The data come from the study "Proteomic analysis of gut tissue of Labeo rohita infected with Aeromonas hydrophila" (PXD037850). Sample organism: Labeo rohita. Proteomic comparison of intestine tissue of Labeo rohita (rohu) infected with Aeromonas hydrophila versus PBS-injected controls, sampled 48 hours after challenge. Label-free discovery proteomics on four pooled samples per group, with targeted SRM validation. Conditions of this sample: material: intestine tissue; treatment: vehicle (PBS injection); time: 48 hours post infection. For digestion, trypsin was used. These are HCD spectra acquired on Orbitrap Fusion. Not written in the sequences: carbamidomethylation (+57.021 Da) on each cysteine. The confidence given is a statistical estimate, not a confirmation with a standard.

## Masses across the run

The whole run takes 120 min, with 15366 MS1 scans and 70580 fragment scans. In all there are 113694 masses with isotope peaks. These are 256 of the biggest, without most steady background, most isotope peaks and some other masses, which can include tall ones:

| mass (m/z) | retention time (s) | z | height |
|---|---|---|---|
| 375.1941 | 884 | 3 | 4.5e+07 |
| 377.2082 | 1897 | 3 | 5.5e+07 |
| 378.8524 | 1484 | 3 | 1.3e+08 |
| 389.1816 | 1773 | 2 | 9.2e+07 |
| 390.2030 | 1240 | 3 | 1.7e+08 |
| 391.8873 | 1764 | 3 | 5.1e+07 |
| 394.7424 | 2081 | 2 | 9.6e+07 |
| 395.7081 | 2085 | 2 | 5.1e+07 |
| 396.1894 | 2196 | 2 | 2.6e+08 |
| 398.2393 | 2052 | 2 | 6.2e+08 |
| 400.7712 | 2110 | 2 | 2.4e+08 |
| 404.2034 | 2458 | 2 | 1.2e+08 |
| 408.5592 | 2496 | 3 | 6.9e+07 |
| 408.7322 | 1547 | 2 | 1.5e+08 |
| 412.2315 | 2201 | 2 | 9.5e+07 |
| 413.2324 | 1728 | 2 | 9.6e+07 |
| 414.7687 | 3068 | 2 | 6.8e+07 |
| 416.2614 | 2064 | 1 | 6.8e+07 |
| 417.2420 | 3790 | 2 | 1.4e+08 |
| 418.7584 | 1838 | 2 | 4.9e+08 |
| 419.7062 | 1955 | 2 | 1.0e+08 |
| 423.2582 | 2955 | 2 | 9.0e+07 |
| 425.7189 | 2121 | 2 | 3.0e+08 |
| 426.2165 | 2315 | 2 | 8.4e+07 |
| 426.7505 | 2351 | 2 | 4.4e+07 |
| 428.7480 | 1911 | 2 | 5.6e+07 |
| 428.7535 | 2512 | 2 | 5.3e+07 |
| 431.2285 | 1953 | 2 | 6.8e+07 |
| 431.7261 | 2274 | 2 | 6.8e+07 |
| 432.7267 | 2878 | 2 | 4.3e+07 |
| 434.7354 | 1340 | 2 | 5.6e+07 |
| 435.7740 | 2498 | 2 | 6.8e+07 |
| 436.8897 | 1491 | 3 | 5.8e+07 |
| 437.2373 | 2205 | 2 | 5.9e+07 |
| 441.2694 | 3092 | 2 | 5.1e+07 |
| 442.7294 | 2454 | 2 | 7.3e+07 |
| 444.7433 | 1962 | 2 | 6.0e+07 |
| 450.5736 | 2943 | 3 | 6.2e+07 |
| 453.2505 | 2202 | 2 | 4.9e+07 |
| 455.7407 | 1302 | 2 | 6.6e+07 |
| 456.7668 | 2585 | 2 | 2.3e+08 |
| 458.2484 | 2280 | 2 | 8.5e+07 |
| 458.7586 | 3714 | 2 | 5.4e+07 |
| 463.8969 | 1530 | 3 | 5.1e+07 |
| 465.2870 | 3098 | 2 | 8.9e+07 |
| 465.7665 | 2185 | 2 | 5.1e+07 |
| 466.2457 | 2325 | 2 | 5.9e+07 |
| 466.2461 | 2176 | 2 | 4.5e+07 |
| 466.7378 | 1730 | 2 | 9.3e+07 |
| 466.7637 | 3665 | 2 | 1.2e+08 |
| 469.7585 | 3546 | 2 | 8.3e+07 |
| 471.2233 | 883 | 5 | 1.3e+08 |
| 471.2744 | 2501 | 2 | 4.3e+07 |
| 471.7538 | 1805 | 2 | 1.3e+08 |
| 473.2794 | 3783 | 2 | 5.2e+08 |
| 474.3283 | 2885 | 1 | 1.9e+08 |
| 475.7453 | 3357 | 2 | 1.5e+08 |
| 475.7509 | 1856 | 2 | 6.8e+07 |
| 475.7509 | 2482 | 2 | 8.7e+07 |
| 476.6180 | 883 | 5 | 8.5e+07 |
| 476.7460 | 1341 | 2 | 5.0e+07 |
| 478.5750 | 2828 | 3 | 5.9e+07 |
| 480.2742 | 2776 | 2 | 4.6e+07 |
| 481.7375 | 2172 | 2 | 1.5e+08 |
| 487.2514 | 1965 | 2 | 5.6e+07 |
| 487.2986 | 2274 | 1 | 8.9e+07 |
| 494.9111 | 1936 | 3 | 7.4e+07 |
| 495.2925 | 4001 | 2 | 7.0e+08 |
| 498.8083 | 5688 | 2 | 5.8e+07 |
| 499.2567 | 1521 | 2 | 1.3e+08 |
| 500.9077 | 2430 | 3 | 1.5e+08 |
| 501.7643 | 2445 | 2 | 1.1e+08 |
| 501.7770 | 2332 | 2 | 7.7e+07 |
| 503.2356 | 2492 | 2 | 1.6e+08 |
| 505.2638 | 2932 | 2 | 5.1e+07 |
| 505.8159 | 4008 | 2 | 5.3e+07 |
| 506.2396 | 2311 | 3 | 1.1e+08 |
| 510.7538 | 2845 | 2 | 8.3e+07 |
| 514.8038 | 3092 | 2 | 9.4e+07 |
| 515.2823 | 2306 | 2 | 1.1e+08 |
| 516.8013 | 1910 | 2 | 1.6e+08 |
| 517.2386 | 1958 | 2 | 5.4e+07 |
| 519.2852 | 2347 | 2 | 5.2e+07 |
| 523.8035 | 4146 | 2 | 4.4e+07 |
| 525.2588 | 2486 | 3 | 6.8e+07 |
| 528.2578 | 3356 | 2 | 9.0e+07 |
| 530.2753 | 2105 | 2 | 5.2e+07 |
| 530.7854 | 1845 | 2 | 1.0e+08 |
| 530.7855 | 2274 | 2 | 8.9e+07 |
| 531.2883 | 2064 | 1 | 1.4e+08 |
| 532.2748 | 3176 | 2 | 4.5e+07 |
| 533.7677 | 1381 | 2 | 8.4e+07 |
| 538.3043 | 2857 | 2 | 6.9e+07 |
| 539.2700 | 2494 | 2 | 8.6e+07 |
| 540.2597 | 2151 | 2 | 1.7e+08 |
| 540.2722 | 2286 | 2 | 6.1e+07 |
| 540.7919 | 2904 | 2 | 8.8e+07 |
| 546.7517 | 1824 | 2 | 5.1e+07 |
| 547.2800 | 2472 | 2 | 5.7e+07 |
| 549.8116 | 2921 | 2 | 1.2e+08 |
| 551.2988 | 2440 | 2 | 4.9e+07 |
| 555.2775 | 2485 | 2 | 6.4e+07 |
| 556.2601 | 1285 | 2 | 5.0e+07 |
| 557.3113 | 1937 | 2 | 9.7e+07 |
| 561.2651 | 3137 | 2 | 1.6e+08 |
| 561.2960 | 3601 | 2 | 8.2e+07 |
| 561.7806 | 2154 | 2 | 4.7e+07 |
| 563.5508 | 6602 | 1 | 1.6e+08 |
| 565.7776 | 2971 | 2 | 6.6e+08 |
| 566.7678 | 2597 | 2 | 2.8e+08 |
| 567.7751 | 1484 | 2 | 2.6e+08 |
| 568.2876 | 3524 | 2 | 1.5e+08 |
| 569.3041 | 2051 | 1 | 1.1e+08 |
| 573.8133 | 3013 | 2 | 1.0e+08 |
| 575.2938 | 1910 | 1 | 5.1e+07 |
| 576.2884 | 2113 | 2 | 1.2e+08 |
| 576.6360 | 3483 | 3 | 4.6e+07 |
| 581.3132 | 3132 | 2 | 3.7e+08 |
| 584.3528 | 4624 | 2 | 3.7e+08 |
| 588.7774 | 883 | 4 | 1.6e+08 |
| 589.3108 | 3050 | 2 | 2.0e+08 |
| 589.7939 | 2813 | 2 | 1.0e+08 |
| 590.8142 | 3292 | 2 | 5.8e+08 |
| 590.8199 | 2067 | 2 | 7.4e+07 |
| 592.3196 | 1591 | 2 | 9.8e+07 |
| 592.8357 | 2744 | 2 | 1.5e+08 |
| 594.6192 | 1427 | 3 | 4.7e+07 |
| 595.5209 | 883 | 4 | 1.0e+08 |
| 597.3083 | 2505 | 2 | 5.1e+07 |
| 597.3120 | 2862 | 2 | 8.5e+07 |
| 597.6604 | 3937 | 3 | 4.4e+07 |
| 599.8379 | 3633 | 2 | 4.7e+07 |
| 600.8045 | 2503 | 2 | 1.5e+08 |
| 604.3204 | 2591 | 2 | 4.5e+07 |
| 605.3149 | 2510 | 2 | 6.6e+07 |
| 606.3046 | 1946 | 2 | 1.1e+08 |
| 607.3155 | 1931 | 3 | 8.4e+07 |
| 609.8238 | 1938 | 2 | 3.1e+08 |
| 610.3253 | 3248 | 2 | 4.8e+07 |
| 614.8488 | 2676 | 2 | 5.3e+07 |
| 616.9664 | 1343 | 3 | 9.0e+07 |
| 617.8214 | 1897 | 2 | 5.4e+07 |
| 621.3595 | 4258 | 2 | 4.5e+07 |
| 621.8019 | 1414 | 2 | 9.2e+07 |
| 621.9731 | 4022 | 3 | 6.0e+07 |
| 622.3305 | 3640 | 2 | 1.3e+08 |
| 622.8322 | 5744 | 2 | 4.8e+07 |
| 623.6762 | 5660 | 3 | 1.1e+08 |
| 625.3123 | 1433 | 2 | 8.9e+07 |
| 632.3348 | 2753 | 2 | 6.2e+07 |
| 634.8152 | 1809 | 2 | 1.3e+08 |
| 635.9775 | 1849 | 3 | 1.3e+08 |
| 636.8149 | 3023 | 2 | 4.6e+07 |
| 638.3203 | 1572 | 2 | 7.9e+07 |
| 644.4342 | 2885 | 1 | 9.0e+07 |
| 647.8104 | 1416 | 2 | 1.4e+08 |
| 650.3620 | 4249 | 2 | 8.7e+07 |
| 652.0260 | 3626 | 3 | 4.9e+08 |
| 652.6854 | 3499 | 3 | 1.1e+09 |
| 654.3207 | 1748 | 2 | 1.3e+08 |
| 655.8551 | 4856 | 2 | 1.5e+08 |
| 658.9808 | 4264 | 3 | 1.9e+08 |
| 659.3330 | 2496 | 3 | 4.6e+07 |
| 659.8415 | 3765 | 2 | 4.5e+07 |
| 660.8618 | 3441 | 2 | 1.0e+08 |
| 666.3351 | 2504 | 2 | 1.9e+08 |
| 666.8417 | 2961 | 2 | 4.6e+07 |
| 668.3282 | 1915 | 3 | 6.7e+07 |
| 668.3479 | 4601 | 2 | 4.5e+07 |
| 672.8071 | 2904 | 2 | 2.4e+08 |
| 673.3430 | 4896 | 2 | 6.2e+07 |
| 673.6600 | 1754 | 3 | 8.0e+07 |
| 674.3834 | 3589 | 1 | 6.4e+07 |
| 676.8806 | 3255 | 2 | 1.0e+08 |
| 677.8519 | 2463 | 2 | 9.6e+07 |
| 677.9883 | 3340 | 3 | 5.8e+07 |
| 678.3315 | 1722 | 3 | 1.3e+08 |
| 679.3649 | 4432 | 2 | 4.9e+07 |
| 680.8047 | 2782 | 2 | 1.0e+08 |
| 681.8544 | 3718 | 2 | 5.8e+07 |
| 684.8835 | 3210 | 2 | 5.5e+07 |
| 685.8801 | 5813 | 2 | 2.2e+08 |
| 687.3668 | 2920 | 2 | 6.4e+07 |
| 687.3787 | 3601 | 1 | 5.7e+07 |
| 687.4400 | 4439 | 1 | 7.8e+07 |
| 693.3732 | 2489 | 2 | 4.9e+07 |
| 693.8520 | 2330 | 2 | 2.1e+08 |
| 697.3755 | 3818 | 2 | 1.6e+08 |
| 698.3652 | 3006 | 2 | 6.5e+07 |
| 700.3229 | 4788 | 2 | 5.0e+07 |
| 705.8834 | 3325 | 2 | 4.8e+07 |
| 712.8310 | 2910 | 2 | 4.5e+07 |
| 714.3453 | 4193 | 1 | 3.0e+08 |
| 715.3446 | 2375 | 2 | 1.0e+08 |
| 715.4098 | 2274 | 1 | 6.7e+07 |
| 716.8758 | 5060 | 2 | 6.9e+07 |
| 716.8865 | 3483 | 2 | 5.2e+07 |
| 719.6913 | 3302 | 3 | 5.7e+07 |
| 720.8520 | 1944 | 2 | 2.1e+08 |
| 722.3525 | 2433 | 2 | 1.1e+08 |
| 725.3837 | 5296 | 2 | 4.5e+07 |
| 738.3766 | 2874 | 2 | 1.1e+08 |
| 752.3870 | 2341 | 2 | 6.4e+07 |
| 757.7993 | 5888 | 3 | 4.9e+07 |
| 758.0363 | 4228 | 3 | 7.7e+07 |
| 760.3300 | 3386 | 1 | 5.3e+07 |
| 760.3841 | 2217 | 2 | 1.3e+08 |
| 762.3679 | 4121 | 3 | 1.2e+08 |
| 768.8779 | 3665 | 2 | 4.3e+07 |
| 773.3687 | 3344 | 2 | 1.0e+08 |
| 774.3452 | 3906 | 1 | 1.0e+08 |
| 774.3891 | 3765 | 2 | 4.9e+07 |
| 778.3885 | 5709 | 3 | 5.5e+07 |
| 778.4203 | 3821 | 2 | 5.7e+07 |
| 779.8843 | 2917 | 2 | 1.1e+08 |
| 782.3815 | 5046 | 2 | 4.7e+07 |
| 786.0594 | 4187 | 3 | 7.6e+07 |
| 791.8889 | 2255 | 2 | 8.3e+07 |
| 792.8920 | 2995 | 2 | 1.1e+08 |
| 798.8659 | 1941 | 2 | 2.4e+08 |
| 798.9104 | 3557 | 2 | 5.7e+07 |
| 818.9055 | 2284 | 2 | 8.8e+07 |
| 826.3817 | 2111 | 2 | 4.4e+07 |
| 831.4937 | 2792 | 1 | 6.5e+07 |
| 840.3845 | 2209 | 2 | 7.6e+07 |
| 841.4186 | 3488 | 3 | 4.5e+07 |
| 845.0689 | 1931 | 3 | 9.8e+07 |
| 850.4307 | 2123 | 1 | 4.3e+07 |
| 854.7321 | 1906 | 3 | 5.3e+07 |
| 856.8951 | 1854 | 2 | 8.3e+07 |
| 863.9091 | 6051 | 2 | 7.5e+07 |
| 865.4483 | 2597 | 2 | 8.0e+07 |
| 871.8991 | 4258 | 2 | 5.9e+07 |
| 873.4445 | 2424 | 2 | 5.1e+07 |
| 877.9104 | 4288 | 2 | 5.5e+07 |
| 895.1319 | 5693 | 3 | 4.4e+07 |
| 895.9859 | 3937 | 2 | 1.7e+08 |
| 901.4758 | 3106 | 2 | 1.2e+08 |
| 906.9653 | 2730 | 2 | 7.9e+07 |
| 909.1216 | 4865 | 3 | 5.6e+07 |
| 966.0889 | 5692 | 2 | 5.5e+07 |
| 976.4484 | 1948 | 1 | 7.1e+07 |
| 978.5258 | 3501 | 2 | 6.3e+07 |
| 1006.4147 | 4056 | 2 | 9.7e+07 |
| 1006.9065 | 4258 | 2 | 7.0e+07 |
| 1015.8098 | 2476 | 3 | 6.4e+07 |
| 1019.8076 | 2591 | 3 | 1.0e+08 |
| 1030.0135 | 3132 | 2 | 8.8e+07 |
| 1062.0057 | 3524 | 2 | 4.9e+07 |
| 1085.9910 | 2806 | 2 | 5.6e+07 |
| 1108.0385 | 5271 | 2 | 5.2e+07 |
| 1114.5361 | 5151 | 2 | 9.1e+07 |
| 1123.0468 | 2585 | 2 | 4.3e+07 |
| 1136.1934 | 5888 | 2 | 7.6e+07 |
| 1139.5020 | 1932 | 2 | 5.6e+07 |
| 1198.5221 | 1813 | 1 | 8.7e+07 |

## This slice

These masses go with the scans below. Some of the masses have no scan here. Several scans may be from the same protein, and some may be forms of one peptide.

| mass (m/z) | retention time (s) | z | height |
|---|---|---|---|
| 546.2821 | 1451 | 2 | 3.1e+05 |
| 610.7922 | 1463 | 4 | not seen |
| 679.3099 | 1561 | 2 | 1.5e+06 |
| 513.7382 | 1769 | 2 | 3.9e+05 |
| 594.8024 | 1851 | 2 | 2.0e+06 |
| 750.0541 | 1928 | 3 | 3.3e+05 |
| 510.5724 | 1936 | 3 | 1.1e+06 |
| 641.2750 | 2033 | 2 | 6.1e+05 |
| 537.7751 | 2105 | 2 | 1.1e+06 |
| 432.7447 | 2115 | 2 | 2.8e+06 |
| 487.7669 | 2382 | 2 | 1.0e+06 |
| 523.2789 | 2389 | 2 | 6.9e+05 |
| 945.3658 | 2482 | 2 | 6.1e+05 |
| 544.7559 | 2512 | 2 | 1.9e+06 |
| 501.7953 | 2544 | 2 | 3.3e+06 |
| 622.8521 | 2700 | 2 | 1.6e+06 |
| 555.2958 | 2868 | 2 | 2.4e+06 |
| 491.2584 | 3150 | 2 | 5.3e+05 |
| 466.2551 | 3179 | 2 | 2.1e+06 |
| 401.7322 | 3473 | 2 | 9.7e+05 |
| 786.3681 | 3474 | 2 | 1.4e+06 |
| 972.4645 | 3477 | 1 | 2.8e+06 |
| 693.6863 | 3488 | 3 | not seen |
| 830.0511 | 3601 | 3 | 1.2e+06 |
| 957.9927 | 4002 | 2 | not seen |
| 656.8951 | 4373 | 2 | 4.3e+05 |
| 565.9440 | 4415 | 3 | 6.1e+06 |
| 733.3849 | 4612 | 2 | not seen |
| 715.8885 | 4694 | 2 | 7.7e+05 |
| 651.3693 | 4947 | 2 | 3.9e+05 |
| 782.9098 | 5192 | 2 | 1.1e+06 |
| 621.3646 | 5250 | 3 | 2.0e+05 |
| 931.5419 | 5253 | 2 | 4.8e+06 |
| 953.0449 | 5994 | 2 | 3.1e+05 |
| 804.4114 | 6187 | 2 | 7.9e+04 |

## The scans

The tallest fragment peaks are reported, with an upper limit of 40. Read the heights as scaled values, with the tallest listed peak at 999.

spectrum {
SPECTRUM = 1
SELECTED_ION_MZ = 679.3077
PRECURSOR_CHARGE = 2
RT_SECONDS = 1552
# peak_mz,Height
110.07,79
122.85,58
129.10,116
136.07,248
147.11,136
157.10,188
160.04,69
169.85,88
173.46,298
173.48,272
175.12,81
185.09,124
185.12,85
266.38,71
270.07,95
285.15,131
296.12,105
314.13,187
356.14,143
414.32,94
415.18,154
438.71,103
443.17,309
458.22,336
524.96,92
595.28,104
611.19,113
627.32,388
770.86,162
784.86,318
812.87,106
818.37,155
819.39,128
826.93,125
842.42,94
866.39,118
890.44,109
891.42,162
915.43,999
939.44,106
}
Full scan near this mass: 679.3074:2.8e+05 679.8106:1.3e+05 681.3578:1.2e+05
Candidate peptides:
1) SPEEPPAAESSEK [90%]
From: Outer dynein arm-docking complex subunit 4 (ROHU_029291, A0A498LWD3)
Peak annotations:
y1	147.11
y8	818.37
y9	915.43
y9^2	458.22
b2	185.09
b3	314.13
b4	443.17
y1-H2O	129.10
b3-H2O	296.12
a2	157.10
a4	415.18
internal-PEE	356.14

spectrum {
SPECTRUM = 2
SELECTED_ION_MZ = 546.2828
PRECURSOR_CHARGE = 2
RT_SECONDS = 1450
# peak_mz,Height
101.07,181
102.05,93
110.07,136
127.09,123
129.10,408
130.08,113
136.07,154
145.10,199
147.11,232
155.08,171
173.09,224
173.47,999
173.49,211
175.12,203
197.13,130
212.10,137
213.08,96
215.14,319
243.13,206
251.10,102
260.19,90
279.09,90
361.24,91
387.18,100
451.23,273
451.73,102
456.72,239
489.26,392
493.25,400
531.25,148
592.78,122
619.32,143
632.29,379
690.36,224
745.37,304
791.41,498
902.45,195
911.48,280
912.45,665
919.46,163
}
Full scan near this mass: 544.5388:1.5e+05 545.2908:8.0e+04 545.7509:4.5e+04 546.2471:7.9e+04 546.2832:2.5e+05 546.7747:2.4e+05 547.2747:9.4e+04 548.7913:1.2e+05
Candidate peptides:
1) ATQTAEETIK [99%]
From: Apolipoprotein Eb (H4Q32_017631, A0ABQ8LXA0)
Peak annotations:
y1	147.11
y2	260.19
y3	361.24
y5	619.32
y6	690.36
y7	791.41
y8	919.46
b2	173.09
y1-H2O	129.10
y1-NH3	130.08
y8-NH3	902.45
y8-H2O^2	451.23
y8-NH3^2	451.73
b2-H2O	155.08
a2	145.10
Q immonium	101.07
E immonium	102.05

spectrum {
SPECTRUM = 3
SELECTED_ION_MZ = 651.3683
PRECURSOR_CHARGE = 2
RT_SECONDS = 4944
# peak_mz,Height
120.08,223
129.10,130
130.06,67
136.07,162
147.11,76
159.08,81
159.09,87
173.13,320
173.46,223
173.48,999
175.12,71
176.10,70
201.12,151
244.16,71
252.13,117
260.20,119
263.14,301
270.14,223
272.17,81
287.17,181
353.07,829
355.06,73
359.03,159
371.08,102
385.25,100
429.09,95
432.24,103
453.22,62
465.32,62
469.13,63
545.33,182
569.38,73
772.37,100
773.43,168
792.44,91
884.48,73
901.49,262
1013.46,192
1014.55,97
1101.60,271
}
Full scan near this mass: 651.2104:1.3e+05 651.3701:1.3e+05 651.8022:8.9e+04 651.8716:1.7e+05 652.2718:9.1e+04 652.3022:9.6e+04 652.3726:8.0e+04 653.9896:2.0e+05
Candidate peptides:
1) VTSIQEVLGDLK [99%]
From: Prefoldin subunit 4 (ROHU_009356, A0A498M237)
Peak annotations:
y1	147.11
y2	260.20
y4	432.24
y5	545.33
y7	773.43
y8	901.49
y10	1101.60
b2	201.12
y1-H2O	129.10
b3-H2O	270.14
a2	173.13

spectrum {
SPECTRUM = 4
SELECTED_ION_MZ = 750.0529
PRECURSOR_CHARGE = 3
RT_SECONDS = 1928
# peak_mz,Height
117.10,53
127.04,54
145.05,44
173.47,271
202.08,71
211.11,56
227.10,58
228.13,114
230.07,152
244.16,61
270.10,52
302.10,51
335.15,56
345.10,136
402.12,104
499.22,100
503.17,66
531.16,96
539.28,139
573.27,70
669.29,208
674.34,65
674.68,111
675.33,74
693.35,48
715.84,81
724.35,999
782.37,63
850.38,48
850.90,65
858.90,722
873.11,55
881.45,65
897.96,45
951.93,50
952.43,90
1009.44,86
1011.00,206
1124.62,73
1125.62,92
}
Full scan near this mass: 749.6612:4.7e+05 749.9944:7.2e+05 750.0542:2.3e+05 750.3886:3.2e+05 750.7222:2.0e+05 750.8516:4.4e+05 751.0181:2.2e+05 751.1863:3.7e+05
Candidate peptides:
1) VQPEADGVQAEPPKEAETKPK [60%]
From: Outer dynein arm-docking complex subunit 4 (ROHU_029291, A0A498LWD3), if the peptide is right
Peak annotations:
y2	244.16
y10	1124.62
y17^2	897.96
y19^2	1011.00
y19^3	674.34
b2	228.13
b2-NH3	211.11
y19^3 M+1	674.68
y10 M+1	1125.62

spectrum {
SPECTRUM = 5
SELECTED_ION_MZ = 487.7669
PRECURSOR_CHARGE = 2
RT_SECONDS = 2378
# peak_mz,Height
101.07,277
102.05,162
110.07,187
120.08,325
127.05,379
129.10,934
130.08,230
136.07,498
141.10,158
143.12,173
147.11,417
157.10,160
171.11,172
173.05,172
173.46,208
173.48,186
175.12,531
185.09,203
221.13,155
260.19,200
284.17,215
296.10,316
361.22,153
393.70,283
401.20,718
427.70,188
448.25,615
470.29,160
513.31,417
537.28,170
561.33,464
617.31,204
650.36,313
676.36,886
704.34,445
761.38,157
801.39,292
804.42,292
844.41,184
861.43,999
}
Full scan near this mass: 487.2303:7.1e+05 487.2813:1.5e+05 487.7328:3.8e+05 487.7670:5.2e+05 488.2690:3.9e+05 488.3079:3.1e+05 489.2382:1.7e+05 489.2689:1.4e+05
Candidate peptides:
1) LGQDLSSVR [99%]
From: Apolipoprotein Eb (H4Q32_017631, A0ABQ8LXA0)
Peak annotations:
y1	175.12
y3	361.22
y4	448.25
y5	561.33
y6	676.36
y7	804.42
y8	861.43
b2	171.11
y7-H2O^2	393.70
y8-NH3	844.41
a2	143.12
Q immonium	101.07

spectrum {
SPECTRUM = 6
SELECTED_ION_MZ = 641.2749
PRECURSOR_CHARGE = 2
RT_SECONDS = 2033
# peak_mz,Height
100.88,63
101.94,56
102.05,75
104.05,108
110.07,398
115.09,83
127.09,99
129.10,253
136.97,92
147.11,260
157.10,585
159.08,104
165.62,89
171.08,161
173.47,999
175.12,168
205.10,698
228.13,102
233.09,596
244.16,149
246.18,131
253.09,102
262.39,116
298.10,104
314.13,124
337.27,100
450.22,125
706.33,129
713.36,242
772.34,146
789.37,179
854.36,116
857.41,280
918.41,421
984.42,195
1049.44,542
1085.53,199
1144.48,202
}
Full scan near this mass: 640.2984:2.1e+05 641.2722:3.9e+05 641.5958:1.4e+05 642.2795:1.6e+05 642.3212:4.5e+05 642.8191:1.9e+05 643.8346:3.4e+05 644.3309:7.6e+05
Candidate peptides:
1) TMMEQNADDVK [99%]
From: Apolipoprotein Eb (H4Q32_017631, A0ABQ8LXA0)
Peak annotations:
y1	147.11
y2	246.18
y7	789.37
y8	918.41
y9	1049.44
b2	233.09
y1-H2O	129.10
y7-NH3	772.34
a2	205.10
E immonium	102.05
M immonium	104.05

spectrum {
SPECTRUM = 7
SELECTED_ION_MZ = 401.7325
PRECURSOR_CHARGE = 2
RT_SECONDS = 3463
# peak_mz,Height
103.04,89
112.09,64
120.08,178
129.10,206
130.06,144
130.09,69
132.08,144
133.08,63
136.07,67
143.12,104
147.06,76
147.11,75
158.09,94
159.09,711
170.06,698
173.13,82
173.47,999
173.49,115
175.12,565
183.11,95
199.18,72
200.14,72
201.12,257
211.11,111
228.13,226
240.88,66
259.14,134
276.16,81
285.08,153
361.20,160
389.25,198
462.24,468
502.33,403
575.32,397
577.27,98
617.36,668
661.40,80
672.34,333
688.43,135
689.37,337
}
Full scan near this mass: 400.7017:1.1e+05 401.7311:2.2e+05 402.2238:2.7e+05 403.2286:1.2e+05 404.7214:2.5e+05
Candidate peptides:
1) LGGLWTR [85%]
From: Gypsy retrotransposon integrase-like protein 1 (H4Q32_004713, A0ABQ8MZR0)
Peak annotations:
y1	175.12
y2	276.16
y3	462.24
y4	575.32
y6	689.37
b3	228.13
y1-NH3	158.09
y2-NH3	259.14
y6-NH3	672.34
a2	143.12
a3	200.14
R-NH3 immonium	112.09
W immonium	159.09

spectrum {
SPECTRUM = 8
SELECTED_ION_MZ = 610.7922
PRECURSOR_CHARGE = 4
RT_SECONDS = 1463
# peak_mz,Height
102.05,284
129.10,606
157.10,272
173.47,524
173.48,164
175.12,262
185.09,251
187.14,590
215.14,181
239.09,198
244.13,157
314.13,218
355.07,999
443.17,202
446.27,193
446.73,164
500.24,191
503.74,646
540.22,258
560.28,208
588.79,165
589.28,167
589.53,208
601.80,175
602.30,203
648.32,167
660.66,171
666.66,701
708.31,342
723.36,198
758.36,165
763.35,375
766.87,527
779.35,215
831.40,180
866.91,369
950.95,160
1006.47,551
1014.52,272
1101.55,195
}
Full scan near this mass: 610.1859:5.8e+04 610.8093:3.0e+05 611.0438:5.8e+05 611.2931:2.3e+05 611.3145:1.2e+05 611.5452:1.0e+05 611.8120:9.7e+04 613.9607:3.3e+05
Relative to scan 1, the neutral mass is about 1082.54 Da heavier. Recurring here: scan 1's b2, b3 and b4.
Candidate peptides:
1) SPEEPPAAESSEKSPEQEQQKK [90%]
From: Outer dynein arm-docking complex subunit 4 (ROHU_029291, A0A498LWD3)
Peak annotations:
y8	1014.52
y9	1101.55
y12^2	723.36
y13^2	766.87
y14^2	831.40
y15^2	866.91
y17^2	950.95
y18^3	666.66
b2	185.09
b3	314.13
b4	443.17
b5	540.22
b7	708.31
b8	779.35
y1-H2O	129.10
y13-NH3^2	758.36
a2	157.10
E immonium	102.05

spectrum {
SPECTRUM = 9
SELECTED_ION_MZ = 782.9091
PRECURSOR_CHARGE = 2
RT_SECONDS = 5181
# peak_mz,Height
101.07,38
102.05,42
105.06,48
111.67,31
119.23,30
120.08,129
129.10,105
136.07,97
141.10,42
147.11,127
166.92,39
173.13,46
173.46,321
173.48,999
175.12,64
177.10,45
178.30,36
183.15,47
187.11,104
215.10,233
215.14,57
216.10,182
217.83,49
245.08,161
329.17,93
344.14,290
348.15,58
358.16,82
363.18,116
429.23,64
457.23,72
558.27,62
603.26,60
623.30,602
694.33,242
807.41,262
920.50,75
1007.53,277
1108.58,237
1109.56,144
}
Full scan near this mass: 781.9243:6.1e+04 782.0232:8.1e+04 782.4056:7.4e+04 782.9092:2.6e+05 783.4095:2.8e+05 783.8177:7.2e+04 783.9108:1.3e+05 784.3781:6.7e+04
Candidate peptides:
1) VDELTSLLAPYSEK [99%]
From: Apolipoprotein Eb (H4Q32_017631, A0ABQ8LXA0)
Peak annotations:
y1	147.11
y3	363.18
y5	623.30
y6	694.33
y7	807.41
y8	920.50
y9	1007.53
y10	1108.58
b2	215.10
b3	344.14
b4	457.23
b5	558.27
y1-H2O	129.10
a2	187.11
a4	429.23
internal-LT	215.14
internal-DE	245.08
internal-PYS	348.15
internal-DEL	358.16
E immonium	102.05
Y immonium	136.07

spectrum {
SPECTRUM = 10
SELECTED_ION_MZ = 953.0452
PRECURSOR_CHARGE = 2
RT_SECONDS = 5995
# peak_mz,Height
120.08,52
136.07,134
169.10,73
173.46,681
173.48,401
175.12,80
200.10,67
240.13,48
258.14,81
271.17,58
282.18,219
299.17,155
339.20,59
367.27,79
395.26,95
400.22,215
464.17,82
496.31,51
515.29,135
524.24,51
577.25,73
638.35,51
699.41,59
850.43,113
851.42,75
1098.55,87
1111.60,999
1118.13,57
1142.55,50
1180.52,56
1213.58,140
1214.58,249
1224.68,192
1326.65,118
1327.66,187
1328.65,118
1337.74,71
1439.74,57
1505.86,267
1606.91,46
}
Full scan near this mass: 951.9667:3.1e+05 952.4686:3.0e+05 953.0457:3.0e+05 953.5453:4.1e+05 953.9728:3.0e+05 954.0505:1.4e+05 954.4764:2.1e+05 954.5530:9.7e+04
Candidate peptides:
1) [Carbamyl]-VGVTPALLPSVEALPVGSR [40%]
From: Outer dynein arm-docking complex subunit 4 (ROHU_029291, A0A498LWD3), if the peptide is right
Peak annotations:
y1	175.12
y5	515.29
y7	699.41
y11	1111.60
y12	1224.68
y15	1505.86
y16	1606.91
b2	200.10
b3	299.17
b4	400.22
a3	271.17
internal-GVT-H2O	240.13
internal-GVT	258.14
internal-PAL	282.18
internal-PALL	395.26

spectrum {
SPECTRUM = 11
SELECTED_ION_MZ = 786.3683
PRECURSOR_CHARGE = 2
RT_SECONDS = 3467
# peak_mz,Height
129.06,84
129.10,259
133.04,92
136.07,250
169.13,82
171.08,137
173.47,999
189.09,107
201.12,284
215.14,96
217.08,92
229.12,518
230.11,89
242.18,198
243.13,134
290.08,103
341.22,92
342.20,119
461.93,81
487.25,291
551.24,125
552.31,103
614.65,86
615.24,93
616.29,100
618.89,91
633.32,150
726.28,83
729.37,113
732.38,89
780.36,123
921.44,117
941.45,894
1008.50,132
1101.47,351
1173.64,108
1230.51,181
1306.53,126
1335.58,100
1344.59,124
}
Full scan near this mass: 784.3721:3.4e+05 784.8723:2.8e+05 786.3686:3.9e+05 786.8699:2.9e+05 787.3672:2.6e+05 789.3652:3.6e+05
Candidate peptides:
1) VEIECPDIEGPEGK [99%]
From: Neuroblast differentiation-associated AHNAK isoform X1 (ROHU_014473, A0A498NUL3)
Peak annotations:
y5	487.25
y6	616.29
y7	729.37
y9	941.45
y10	1101.47
y10^2	551.24
y11	1230.51
b2	229.12
b3	342.20
y1-H2O	129.10
a2	201.12
internal-EI-CO	215.14
internal-EI	243.13
internal-EC	290.08
C(cam) immonium	133.04

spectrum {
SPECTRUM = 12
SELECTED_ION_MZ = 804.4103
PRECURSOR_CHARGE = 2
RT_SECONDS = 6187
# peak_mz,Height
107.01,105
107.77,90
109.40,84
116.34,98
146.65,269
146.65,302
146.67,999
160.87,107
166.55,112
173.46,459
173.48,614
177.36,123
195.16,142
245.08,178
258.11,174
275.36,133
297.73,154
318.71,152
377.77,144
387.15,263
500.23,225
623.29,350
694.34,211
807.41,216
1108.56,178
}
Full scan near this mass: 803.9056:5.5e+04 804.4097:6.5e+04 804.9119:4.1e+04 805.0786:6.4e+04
Candidate peptides:
1) [Carbamyl]-VDELTSLLAPYSEK [40%]
From: Apolipoprotein Eb (H4Q32_017631, A0ABQ8LXA0), if the peptide is right
Peak annotations:
y5	623.29
y6	694.34
y7	807.41
y10	1108.56
b2	258.11
b3	387.15
b4	500.23

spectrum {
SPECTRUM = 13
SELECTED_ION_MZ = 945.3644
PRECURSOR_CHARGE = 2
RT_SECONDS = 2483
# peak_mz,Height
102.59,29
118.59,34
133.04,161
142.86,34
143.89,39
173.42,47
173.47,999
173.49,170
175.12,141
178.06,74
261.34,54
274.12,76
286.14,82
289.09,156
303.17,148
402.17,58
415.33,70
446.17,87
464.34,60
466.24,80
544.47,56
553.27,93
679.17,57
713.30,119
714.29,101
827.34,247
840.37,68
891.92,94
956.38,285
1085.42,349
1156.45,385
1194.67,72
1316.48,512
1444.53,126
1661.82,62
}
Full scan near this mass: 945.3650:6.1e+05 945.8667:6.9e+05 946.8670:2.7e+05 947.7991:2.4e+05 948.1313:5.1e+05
Candidate peptides:
1) GDLCQCAEENCSYQR [99%]
From: Complement C3-like protein (ROHU_036504, A0A498MYP0)
Peak annotations:
y1	175.12
y2	303.17
y3	466.24
y4	553.27
y5	713.30
y6	827.34
y7	956.38
y8	1085.42
y9	1156.45
y10	1316.48
y11	1444.53
b3	286.14
b4	446.17
internal-LC	274.12
internal-CQ	289.09
C(cam) immonium	133.04

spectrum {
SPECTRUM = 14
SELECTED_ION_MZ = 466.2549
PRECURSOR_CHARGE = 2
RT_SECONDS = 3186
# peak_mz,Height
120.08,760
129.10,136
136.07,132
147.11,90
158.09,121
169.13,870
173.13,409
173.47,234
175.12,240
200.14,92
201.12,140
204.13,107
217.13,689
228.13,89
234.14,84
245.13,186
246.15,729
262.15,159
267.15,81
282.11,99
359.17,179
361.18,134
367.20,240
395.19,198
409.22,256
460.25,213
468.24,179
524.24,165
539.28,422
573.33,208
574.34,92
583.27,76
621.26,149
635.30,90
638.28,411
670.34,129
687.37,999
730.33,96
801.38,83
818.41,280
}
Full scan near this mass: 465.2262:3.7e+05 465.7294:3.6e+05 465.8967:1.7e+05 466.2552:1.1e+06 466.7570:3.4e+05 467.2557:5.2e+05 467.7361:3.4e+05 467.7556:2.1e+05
Candidate peptides:
1) LMNLVDAR [99%]
From: C-C motif chemokine 8 (H4Q32_015000, A0ABQ8LR55)
Peak annotations:
y1	175.12
y2	246.15
y3	361.18
y4	460.25
y5	573.33
y6	687.37
y7	818.41
b2	245.13
b3	359.17
y1-NH3	158.09
y6-NH3	670.34
y7-NH3	801.38
a2	217.13
internal-NL-CO	200.14
internal-NL	228.13

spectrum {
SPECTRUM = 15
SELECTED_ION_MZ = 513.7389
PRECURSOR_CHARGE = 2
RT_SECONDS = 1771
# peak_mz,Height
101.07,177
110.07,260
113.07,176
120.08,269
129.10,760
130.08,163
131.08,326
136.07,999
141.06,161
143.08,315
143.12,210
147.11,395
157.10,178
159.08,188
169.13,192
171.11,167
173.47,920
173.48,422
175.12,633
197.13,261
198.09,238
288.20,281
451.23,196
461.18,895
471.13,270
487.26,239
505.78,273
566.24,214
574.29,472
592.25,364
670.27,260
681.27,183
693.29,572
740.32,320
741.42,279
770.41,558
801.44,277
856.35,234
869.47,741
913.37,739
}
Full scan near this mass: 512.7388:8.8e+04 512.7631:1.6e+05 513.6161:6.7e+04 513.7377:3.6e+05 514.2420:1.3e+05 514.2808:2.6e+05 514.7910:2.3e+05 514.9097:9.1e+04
Candidate peptides:
1) LGYTCEQR [99%]
From: Complement C3-like protein (ROHU_036504, A0A498MYP0)
Peak annotations:
y1	175.12
y4	592.25
y5	693.29
y6	856.35
y7	913.37
b2	171.11
a2	143.12
Q immonium	101.07
Y immonium	136.07

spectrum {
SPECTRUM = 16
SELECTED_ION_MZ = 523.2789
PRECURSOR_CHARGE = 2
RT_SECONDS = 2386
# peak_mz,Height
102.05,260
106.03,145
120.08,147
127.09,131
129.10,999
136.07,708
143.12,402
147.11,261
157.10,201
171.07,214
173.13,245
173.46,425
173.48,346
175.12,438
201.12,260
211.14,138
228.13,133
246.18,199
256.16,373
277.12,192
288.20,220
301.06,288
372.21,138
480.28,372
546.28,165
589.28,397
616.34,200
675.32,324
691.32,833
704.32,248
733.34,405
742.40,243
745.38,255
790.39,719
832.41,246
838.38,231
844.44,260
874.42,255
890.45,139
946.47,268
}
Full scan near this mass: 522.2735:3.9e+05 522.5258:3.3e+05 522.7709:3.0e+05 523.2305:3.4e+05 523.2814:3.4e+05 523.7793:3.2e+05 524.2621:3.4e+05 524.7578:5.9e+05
Candidate peptides:
1) VGVVGGSDLDK [99%]
From: Phosphomannomutase (ROHU_012378, A0A498LLC9)
Peak annotations:
y1	147.11
y7	691.32
y8	790.39
y10	946.47
b2	157.10
b3	256.16
a2	129.10

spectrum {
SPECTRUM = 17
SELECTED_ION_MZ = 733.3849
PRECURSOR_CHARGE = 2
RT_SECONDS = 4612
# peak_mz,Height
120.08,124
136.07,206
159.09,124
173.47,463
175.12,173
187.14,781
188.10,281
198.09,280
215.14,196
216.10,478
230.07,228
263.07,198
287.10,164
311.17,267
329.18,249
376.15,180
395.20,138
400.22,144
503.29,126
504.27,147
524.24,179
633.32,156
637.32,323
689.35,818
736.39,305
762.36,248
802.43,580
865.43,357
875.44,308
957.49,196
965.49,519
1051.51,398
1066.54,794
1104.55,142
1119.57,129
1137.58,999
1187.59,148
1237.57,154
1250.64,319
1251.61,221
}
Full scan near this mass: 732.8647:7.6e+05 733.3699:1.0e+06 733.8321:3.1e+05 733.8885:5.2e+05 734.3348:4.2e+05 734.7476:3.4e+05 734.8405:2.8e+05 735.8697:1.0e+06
Candidate peptides:
1) NTIATYLGELQSR [99%]
From: Apolipoprotein Eb (H4Q32_017631, A0ABQ8LXA0)
Peak annotations:
y1	175.12
y4	503.29
y6	689.35
y7	802.43
y8	965.49
y9	1066.54
y10	1137.58
b2	216.10
b3	329.18
b4	400.22
y10-H2O	1119.57
b2-H2O	198.09
b3-H2O	311.17
b11-NH3	1187.59
a2	188.10
internal-TI-CO	187.14
internal-TI	215.14
Y immonium	136.07
Looks chimeric with: DNGEWEVIEGYR/2 at m/z 733.83, with b2 230.07, b3 287.10, y3 395.20, y4 524.24, y5 637.32, y6 736.39, y7 865.43, y8 1051.51, y10 1237.57

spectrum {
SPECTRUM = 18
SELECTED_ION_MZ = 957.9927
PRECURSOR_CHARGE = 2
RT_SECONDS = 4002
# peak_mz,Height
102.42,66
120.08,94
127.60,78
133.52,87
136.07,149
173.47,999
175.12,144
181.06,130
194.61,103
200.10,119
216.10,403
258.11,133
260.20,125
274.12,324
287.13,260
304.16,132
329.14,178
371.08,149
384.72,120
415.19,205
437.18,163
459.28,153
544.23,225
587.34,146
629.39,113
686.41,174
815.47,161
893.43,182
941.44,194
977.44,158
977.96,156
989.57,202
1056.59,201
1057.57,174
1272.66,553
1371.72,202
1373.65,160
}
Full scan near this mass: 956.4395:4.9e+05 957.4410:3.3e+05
Candidate peptides:
1) SQAQEVSEQLEVQAGALK [99%]
From: Apolipoprotein Eb (H4Q32_017631, A0ABQ8LXA0)
Peak annotations:
y2	260.20
y5	459.28
y6	587.34
y7	686.41
y8	815.47
y10	1056.59
y12	1272.66
y13	1371.72
b2	216.10
b3	287.13
b4	415.19
b5	544.23
internal-AGA	200.10
internal-AQE	329.14

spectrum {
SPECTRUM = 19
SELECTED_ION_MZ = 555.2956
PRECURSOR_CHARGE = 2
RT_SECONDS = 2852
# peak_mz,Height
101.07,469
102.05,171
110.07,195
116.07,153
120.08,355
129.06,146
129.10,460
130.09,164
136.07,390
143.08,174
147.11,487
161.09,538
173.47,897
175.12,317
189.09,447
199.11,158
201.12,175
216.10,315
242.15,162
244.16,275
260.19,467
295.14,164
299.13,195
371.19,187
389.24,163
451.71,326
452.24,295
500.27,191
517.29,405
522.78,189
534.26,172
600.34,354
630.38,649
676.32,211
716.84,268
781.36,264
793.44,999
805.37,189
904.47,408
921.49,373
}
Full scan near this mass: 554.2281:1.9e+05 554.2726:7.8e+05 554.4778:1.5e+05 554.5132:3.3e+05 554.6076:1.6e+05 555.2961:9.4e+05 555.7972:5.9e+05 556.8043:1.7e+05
Candidate peptides:
1) TSQYLQELK [99%]
From: Apolipoprotein Eb (H4Q32_017631, A0ABQ8LXA0)
Peak annotations:
y1	147.11
y2	260.19
y3	389.24
y4	517.29
y5	630.38
y6	793.44
y7	921.49
b2	189.09
y1-H2O	129.10
y1-NH3	130.09
y4-NH3	500.27
y7-NH3	904.47
y7-H2O^2	452.24
b3-H2O	299.13
a2	161.09
internal-SQ	216.10
internal-LQ	242.15
internal-LQE	371.19
Q immonium	101.07
E immonium	102.05
Y immonium	136.07

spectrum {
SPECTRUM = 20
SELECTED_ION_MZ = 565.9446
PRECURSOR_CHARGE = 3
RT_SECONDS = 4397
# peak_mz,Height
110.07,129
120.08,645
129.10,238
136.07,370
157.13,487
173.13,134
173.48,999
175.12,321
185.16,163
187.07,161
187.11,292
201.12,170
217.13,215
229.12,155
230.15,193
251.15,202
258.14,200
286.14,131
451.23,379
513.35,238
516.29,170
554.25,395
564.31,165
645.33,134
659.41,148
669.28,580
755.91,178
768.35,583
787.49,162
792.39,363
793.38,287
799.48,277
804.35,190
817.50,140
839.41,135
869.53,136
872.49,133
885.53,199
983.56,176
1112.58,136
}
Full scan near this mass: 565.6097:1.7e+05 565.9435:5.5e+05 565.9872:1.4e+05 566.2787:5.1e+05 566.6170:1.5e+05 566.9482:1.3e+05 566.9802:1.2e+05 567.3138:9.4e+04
Candidate peptides: none found

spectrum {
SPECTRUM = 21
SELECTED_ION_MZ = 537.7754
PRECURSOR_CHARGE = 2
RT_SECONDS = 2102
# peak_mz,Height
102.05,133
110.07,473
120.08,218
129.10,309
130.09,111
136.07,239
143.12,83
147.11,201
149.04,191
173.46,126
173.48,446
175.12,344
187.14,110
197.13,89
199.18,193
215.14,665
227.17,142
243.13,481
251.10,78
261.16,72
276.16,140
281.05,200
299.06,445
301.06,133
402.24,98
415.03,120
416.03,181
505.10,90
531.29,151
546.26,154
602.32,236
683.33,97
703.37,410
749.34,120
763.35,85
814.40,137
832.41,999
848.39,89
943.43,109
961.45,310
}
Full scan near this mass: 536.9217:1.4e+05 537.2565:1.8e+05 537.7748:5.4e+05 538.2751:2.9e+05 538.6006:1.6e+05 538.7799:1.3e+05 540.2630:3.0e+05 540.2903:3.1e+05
Candidate peptides:
1) LEETAENLR [99%]
From: Apolipoprotein Eb (H4Q32_017631, A0ABQ8LXA0)
Peak annotations:
y1	175.12
y3	402.24
y4	531.29
y5	602.32
y6	703.37
y7	832.41
y8	961.45
b2	243.13
y7-H2O	814.40
y8-H2O	943.43
a2	215.14
E immonium	102.05

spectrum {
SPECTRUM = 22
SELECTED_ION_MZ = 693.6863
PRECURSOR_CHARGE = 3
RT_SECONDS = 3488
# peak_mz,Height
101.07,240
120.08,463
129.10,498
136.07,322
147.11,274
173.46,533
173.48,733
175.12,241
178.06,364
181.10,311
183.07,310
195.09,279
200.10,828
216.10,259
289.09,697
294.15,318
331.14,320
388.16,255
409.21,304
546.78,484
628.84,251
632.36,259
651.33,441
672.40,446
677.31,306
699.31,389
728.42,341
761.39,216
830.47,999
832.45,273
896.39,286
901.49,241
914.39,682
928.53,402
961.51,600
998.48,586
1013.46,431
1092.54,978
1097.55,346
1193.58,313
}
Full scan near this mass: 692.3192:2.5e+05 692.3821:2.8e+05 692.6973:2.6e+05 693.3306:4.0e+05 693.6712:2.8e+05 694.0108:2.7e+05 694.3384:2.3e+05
Candidate peptides:
1) AQMVQQSLTPYAEDLKEK [90%]
From: Apolipoprotein Eb (H4Q32_017631, A0ABQ8LXA0)
Peak annotations:
y1	147.11
y5	632.36
y6	761.39
y7	832.45
y9	1092.54
y9^2	546.78
y10	1193.58
b2	200.10
b3	331.14
y1-H2O	129.10
b2-NH3	183.07
Q immonium	101.07
Y immonium	136.07

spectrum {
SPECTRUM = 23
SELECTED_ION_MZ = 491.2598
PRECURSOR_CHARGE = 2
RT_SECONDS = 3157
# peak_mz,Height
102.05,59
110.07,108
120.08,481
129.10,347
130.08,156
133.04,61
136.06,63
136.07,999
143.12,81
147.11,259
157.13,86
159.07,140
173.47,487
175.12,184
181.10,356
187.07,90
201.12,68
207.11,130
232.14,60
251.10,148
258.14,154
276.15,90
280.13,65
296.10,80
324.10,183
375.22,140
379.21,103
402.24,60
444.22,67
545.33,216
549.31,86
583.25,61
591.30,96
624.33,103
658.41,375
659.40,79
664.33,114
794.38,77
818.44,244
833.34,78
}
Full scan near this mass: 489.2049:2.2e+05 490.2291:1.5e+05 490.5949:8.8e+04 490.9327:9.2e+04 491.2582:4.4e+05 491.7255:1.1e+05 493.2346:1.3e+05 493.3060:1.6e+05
Candidate peptides:
1) YCLGIVEK [99%]
From: Phosphomannomutase (ROHU_012378, A0A498LLC9)
Peak annotations:
y1	147.11
y2	276.15
y3	375.22
y5	545.33
y6	658.41
y7	818.44
b2	324.10
y1-H2O	129.10
y1-NH3	130.08
y2-H2O	258.14
a2	296.10
E immonium	102.05
C(cam) immonium	133.04
Y immonium	136.07

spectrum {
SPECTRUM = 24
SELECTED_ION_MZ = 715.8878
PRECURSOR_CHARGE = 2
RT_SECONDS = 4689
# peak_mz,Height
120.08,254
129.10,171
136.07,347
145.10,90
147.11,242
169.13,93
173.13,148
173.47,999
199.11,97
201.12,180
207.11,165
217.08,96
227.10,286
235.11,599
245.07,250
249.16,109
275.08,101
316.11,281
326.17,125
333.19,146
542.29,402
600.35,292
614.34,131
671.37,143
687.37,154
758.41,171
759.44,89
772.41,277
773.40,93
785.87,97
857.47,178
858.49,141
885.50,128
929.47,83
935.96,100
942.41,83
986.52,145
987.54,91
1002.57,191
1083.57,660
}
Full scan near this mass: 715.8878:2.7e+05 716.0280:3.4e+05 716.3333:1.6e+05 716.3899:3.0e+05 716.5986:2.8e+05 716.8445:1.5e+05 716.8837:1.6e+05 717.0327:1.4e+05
Candidate peptides:
1) YAIPEVASPGIWK [99%]
From: Complement C3-like protein (ROHU_036504, A0A498MYP0)
Peak annotations:
y1	147.11
y2	333.19
y5	600.35
y6	687.37
y7	758.41
y8	857.47
y9	986.52
y10	1083.57
y10^2	542.29
b2	235.11
y1-H2O	129.10
a2	207.11
internal-PEV	326.17
Y immonium	136.07
Looks chimeric with: GGCEAIVDTGTSLITGPAAEVK/3 at m/z 716.03, with b3 275.08, y7 671.37, y8 772.41, y9 885.50

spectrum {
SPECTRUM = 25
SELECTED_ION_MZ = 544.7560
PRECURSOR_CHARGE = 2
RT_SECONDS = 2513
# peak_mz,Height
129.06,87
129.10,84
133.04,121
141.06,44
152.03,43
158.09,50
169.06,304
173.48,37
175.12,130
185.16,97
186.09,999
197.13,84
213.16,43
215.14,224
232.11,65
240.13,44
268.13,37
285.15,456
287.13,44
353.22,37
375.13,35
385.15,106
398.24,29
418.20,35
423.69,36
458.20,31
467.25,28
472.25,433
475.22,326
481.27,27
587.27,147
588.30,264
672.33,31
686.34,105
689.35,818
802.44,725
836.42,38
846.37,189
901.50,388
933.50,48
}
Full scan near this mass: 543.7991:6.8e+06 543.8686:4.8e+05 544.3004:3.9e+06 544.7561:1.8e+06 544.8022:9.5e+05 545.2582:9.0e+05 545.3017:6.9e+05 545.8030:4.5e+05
Candidate peptides:
1) EICVDPAER [99%]
From: C-C motif chemokine 8 (H4Q32_015000, A0ABQ8LR55)
Peak annotations:
y1	175.12
y4	472.25
y5	587.27
y6	686.34
y7	846.37
y7^2	423.69
y1-NH3	158.09
y2-NH3	287.13
b3-H2O	385.15
a2	215.14
internal-CVD	375.13
C(cam) immonium	133.04

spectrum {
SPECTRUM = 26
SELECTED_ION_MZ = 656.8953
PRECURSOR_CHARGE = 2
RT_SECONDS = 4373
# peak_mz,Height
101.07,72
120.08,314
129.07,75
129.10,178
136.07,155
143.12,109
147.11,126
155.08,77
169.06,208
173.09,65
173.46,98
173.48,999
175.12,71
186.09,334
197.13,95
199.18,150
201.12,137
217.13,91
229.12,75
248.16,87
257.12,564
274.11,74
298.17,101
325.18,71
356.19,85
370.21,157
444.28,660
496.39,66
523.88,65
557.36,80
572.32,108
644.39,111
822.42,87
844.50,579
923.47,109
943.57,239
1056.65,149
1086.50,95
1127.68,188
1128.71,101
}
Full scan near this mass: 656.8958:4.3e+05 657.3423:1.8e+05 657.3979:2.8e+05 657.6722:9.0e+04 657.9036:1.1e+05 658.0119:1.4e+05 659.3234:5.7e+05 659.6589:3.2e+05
Candidate peptides:
1) GQALVSLSLPVTK [99%]
From: Complement C3-like protein (ROHU_036504, A0A498MYP0)
Peak annotations:
y1	147.11
y2	248.16
y4	444.28
y5	557.36
y6	644.39
y8	844.50
y9	943.57
y10	1056.65
y11	1127.68
b2	186.09
b3	257.12
b4	370.21
y1-H2O	129.10
b2-NH3	169.06
internal-PV	197.13
internal-SL	201.12
internal-SLP	298.17
Q immonium	101.07

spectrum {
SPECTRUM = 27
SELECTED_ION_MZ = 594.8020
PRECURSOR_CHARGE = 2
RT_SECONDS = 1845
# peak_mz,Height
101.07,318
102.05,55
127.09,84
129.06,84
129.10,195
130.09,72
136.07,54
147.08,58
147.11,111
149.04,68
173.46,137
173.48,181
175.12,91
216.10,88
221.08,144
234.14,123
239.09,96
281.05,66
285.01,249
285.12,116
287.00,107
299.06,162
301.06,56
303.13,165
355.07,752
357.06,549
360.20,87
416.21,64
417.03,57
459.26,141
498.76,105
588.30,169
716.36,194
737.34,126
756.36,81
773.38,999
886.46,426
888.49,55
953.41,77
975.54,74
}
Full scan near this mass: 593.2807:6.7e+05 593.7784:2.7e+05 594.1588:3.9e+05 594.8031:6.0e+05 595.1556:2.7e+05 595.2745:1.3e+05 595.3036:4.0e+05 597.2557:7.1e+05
Candidate peptides:
1) SSQLGQEVNAR [99%]
From: Apolipoprotein Eb (H4Q32_017631, A0ABQ8LXA0)
Peak annotations:
y1	175.12
y3	360.20
y4	459.26
y5	588.30
y6	716.36
y7	773.38
y8	886.46
b3	303.13
b4	416.21
y7-NH3	756.36
y9-H2O^2	498.76
b3-H2O	285.12
a2	147.08
Q immonium	101.07
E immonium	102.05

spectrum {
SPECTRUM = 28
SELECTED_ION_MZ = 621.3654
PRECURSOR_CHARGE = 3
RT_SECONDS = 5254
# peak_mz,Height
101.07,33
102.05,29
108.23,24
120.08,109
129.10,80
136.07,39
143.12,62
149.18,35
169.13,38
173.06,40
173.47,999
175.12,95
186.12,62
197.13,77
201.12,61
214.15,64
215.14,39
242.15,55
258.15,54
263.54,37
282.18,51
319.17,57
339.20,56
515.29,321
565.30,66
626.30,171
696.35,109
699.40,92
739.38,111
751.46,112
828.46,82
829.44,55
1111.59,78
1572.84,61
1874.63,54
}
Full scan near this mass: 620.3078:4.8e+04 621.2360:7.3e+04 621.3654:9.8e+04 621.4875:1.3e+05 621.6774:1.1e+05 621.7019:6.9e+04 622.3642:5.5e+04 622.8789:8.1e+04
Candidate peptides:
1) VGVTPALLPSVEALPVGSR [90%]
From: Outer dynein arm-docking complex subunit 4 (ROHU_029291, A0A498LWD3)
Peak annotations:
y1	175.12
y3	319.17
y5	515.29
y5^2	258.15
y7	699.40
y11	1111.59
b8	751.46
b4-H2O	339.20
a2	129.10
internal-PAL	282.18
E immonium	102.05

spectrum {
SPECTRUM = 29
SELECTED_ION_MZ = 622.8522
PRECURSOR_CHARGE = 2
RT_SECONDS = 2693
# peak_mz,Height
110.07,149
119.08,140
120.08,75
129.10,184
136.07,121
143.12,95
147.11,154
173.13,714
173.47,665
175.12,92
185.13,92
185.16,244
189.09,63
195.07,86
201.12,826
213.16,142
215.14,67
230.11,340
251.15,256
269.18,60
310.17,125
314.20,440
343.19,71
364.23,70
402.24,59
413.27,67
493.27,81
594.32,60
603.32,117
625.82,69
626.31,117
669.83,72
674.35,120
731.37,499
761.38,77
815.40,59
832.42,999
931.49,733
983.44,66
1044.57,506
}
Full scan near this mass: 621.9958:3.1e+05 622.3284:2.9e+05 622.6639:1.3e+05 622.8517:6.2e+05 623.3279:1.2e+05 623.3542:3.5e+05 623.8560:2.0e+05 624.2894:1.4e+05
Candidate peptides:
1) TVIVTGANSGIGR [99%]
From: Retinol dehydrogenase 14 (H4Q32_014525, A0ABQ8LM95)
Peak annotations:
y1	175.12
y4	402.24
y6	603.32
y7	674.35
y8	731.37
y9	832.42
y10	931.49
y11	1044.57
b2	201.12
b3	314.20
b4	413.27
y9-NH3	815.40
a2	173.13
internal-VI-CO	185.16
internal-VI	213.16
internal-TGA	230.11

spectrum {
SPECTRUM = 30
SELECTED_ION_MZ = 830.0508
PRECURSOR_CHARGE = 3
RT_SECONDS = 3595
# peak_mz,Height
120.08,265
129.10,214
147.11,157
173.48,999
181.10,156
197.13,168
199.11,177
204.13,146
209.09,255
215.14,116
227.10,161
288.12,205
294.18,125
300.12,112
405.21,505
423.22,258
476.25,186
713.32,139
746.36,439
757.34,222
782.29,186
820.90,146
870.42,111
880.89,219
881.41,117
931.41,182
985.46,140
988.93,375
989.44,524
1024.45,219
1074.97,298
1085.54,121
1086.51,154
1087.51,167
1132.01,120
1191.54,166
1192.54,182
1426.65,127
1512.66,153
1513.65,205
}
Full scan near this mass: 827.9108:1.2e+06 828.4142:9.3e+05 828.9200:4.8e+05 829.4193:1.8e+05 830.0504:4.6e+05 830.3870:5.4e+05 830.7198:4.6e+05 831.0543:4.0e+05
Candidate peptides:
1) EPITADTTFSSFSDDKPTSEQGK [99%]
From: Outer dynein arm-docking complex subunit 4 (ROHU_029291, A0A498LWD3)
Peak annotations:
y1	147.11
y2	204.13
y7	746.36
y11	1191.54
y13^2	713.32
y14	1512.66
y16^2	880.89
y17^2	931.41
y18^2	988.93
y19^2	1024.45
y20^2	1074.97
b2	227.10
y1-H2O	129.10
b2-H2O	209.09
b4-H2O	423.22
a2	199.11
internal-IT-H2O	197.13
internal-IT	215.14
internal-TAD	288.12
F immonium	120.08
y18^2 M+1	989.44
y11 M+1	1192.54

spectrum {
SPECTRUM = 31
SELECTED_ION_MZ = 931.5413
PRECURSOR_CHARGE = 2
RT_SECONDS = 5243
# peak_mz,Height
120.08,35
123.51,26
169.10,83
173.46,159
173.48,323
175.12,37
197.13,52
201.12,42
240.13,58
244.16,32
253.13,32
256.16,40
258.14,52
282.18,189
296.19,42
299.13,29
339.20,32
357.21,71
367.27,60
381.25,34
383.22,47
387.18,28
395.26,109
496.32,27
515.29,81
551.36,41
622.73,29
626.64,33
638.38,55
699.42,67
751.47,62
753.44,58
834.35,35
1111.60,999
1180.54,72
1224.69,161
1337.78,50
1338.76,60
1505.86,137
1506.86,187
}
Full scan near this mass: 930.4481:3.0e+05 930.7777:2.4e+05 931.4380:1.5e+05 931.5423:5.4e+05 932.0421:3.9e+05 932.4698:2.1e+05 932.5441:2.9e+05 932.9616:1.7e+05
Same neutral mass as scan 28, at another charge and at about the same time. Recurring here: that scan's b8, y1, y5, y7 and y11.
Candidate peptides:
1) VGVTPALLPSVEALPVGSR [90%]
From: Outer dynein arm-docking complex subunit 4 (ROHU_029291, A0A498LWD3)
Peak annotations:
y1	175.12
y5	515.29
y7	699.42
y11	1111.60
y12	1224.69
y13	1337.78
y15	1505.86
y15^2	753.44
b3	256.16
b4	357.21
b7	638.38
b8	751.47
b4-H2O	339.20
internal-PA	169.10
internal-PV	197.13
internal-VT	201.12
internal-GVT-H2O	240.13
internal-GVT	258.14
internal-PAL	282.18
internal-ALPV	381.25
internal-TPAL	383.22
internal-PALL	395.26
y15 M+1	1506.86

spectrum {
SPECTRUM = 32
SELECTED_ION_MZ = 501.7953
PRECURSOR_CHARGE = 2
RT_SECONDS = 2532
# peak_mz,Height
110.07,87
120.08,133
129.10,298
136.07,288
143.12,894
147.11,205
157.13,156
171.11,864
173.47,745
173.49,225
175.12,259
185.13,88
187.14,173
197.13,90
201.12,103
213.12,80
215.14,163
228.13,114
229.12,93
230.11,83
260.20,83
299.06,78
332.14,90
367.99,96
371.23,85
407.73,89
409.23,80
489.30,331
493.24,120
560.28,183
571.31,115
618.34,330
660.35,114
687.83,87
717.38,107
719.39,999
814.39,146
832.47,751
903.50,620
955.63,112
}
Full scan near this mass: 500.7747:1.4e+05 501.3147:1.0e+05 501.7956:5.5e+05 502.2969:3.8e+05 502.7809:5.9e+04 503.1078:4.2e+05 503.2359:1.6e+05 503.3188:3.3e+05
Candidate peptides:
1) VALTETQLK [99%]
From: Outer dynein arm-docking complex subunit 4 (ROHU_029291, A0A498LWD3)
Peak annotations:
y1	147.11
y2	260.20
y4	489.30
y5	618.34
y6	719.39
y7	832.47
y8	903.50
b2	171.11
y1-H2O	129.10
y3-NH3	371.23
y7-H2O^2	407.73
a2	143.12
internal-AL-CO	157.13
internal-AL	185.13
internal-LT-CO	187.14
internal-LT-H2O	197.13
internal-LT	215.14
internal-TQ	230.11
internal-TET	332.14

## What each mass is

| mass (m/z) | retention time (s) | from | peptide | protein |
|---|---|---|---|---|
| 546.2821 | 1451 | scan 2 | ATQTAEETIK | Apolipoprotein Eb (A0ABQ8LXA0) |
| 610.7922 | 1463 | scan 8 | SPEEPPAAESSEKSPEQEQQKK | Outer dynein arm-docking complex subunit 4 (A0A498LWD3) |
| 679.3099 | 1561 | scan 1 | SPEEPPAAESSEK | Outer dynein arm-docking complex subunit 4 (A0A498LWD3) |
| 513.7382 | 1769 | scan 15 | LGYTCEQR | Complement C3-like protein (A0A498MYP0) |
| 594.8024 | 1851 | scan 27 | SSQLGQEVNAR | Apolipoprotein Eb (A0ABQ8LXA0) |
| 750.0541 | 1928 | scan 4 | VQPEADGVQAEPPKEAETKPK (uncertain) | Outer dynein arm-docking complex subunit 4 (A0A498LWD3), if the peptide is right |
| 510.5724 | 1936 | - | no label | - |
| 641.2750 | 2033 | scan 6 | TMMEQNADDVK | Apolipoprotein Eb (A0ABQ8LXA0) |
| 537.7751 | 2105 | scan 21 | LEETAENLR | Apolipoprotein Eb (A0ABQ8LXA0) |
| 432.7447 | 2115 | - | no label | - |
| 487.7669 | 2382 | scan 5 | LGQDLSSVR | Apolipoprotein Eb (A0ABQ8LXA0) |
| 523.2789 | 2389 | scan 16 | VGVVGGSDLDK | Phosphomannomutase (A0A498LLC9) |
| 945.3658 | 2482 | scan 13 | GDLCQCAEENCSYQR | Complement C3-like protein (A0A498MYP0) |
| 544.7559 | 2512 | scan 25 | EICVDPAER | C-C motif chemokine 8 (A0ABQ8LR55) |
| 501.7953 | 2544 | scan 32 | VALTETQLK | Outer dynein arm-docking complex subunit 4 (A0A498LWD3) |
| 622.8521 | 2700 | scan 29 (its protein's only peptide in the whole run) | TVIVTGANSGIGR | Retinol dehydrogenase 14 (A0ABQ8LM95) (rests on one peptide) |
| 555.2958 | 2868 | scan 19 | TSQYLQELK | Apolipoprotein Eb (A0ABQ8LXA0) |
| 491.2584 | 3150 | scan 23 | YCLGIVEK | Phosphomannomutase (A0A498LLC9) |
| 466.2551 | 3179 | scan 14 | LMNLVDAR | C-C motif chemokine 8 (A0ABQ8LR55) |
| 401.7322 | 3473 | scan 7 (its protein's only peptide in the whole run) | LGGLWTR | Gypsy retrotransposon integrase-like protein 1 (A0ABQ8MZR0) (rests on one peptide) |
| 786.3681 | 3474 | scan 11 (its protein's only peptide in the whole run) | VEIECPDIEGPEGK | Neuroblast differentiation-associated AHNAK isoform X1 (A0A498NUL3) (rests on one peptide) |
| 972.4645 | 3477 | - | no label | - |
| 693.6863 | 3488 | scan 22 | AQMVQQSLTPYAEDLKEK | Apolipoprotein Eb (A0ABQ8LXA0) |
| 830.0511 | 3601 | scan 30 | EPITADTTFSSFSDDKPTSEQGK | Outer dynein arm-docking complex subunit 4 (A0A498LWD3) |
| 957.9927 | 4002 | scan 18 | SQAQEVSEQLEVQAGALK | Apolipoprotein Eb (A0ABQ8LXA0) |
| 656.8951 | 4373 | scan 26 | GQALVSLSLPVTK | Complement C3-like protein (A0A498MYP0) |
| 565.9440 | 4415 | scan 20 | no label | - |
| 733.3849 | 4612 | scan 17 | NTIATYLGELQSR | Apolipoprotein Eb (A0ABQ8LXA0) |
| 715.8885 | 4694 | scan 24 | YAIPEVASPGIWK | Complement C3-like protein (A0A498MYP0) |
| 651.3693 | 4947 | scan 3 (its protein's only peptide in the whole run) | VTSIQEVLGDLK | Prefoldin subunit 4 (A0A498M237) (rests on one peptide) |
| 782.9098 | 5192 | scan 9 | VDELTSLLAPYSEK | Apolipoprotein Eb (A0ABQ8LXA0) |
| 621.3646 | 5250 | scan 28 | VGVTPALLPSVEALPVGSR | Outer dynein arm-docking complex subunit 4 (A0A498LWD3) |
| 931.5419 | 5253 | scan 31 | VGVTPALLPSVEALPVGSR | Outer dynein arm-docking complex subunit 4 (A0A498LWD3) |
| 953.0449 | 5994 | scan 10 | [Carbamyl]-VGVTPALLPSVEALPVGSR (only a guess) | Outer dynein arm-docking complex subunit 4 (A0A498LWD3), if the peptide is right |
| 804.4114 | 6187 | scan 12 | [Carbamyl]-VDELTSLLAPYSEK (only a guess) | Apolipoprotein Eb (A0ABQ8LXA0), if the peptide is right |

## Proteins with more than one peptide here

- Scans 1, 8, 28, 30, 31 and 32: 5 peptides of Outer dynein arm-docking complex subunit 4 (ROHU_029291, A0A498LWD3). These scans cover residues 584-605, 804-812, 821-839 and 896-918 of its 931 residues. Scans 4 and 10 may belong here too.
- Scans 2, 5, 6, 9, 17, 18, 19, 21, 22 and 27: 10 peptides of Apolipoprotein Eb (H4Q32_017631, A0ABQ8LXA0). These scans cover residues 627-637, 785-802, 1008-1017, 1072-1080, 1374-1393, 1416-1428, 1464-1481, 1484-1492 and 1499-1512 of its 1535 residues. Scan 12 may belong here too.
- Scans 13, 15, 24 and 26: 4 peptides of Complement C3-like protein (ROHU_036504, A0A498MYP0). These scans cover residues 193-205, 504-516, 650-657 and 1405-1419 of its 1559 residues.
- Scans 14 and 25: 2 peptides of C-C motif chemokine 8 (H4Q32_015000, A0ABQ8LR55). These scans cover residues 98-106 and 111-118 of its 129 residues.
- Scans 16 and 23: 2 peptides of Phosphomannomutase (ROHU_012378, A0A498LLC9). These scans cover residues 44-54 and 194-201 of its 250 residues.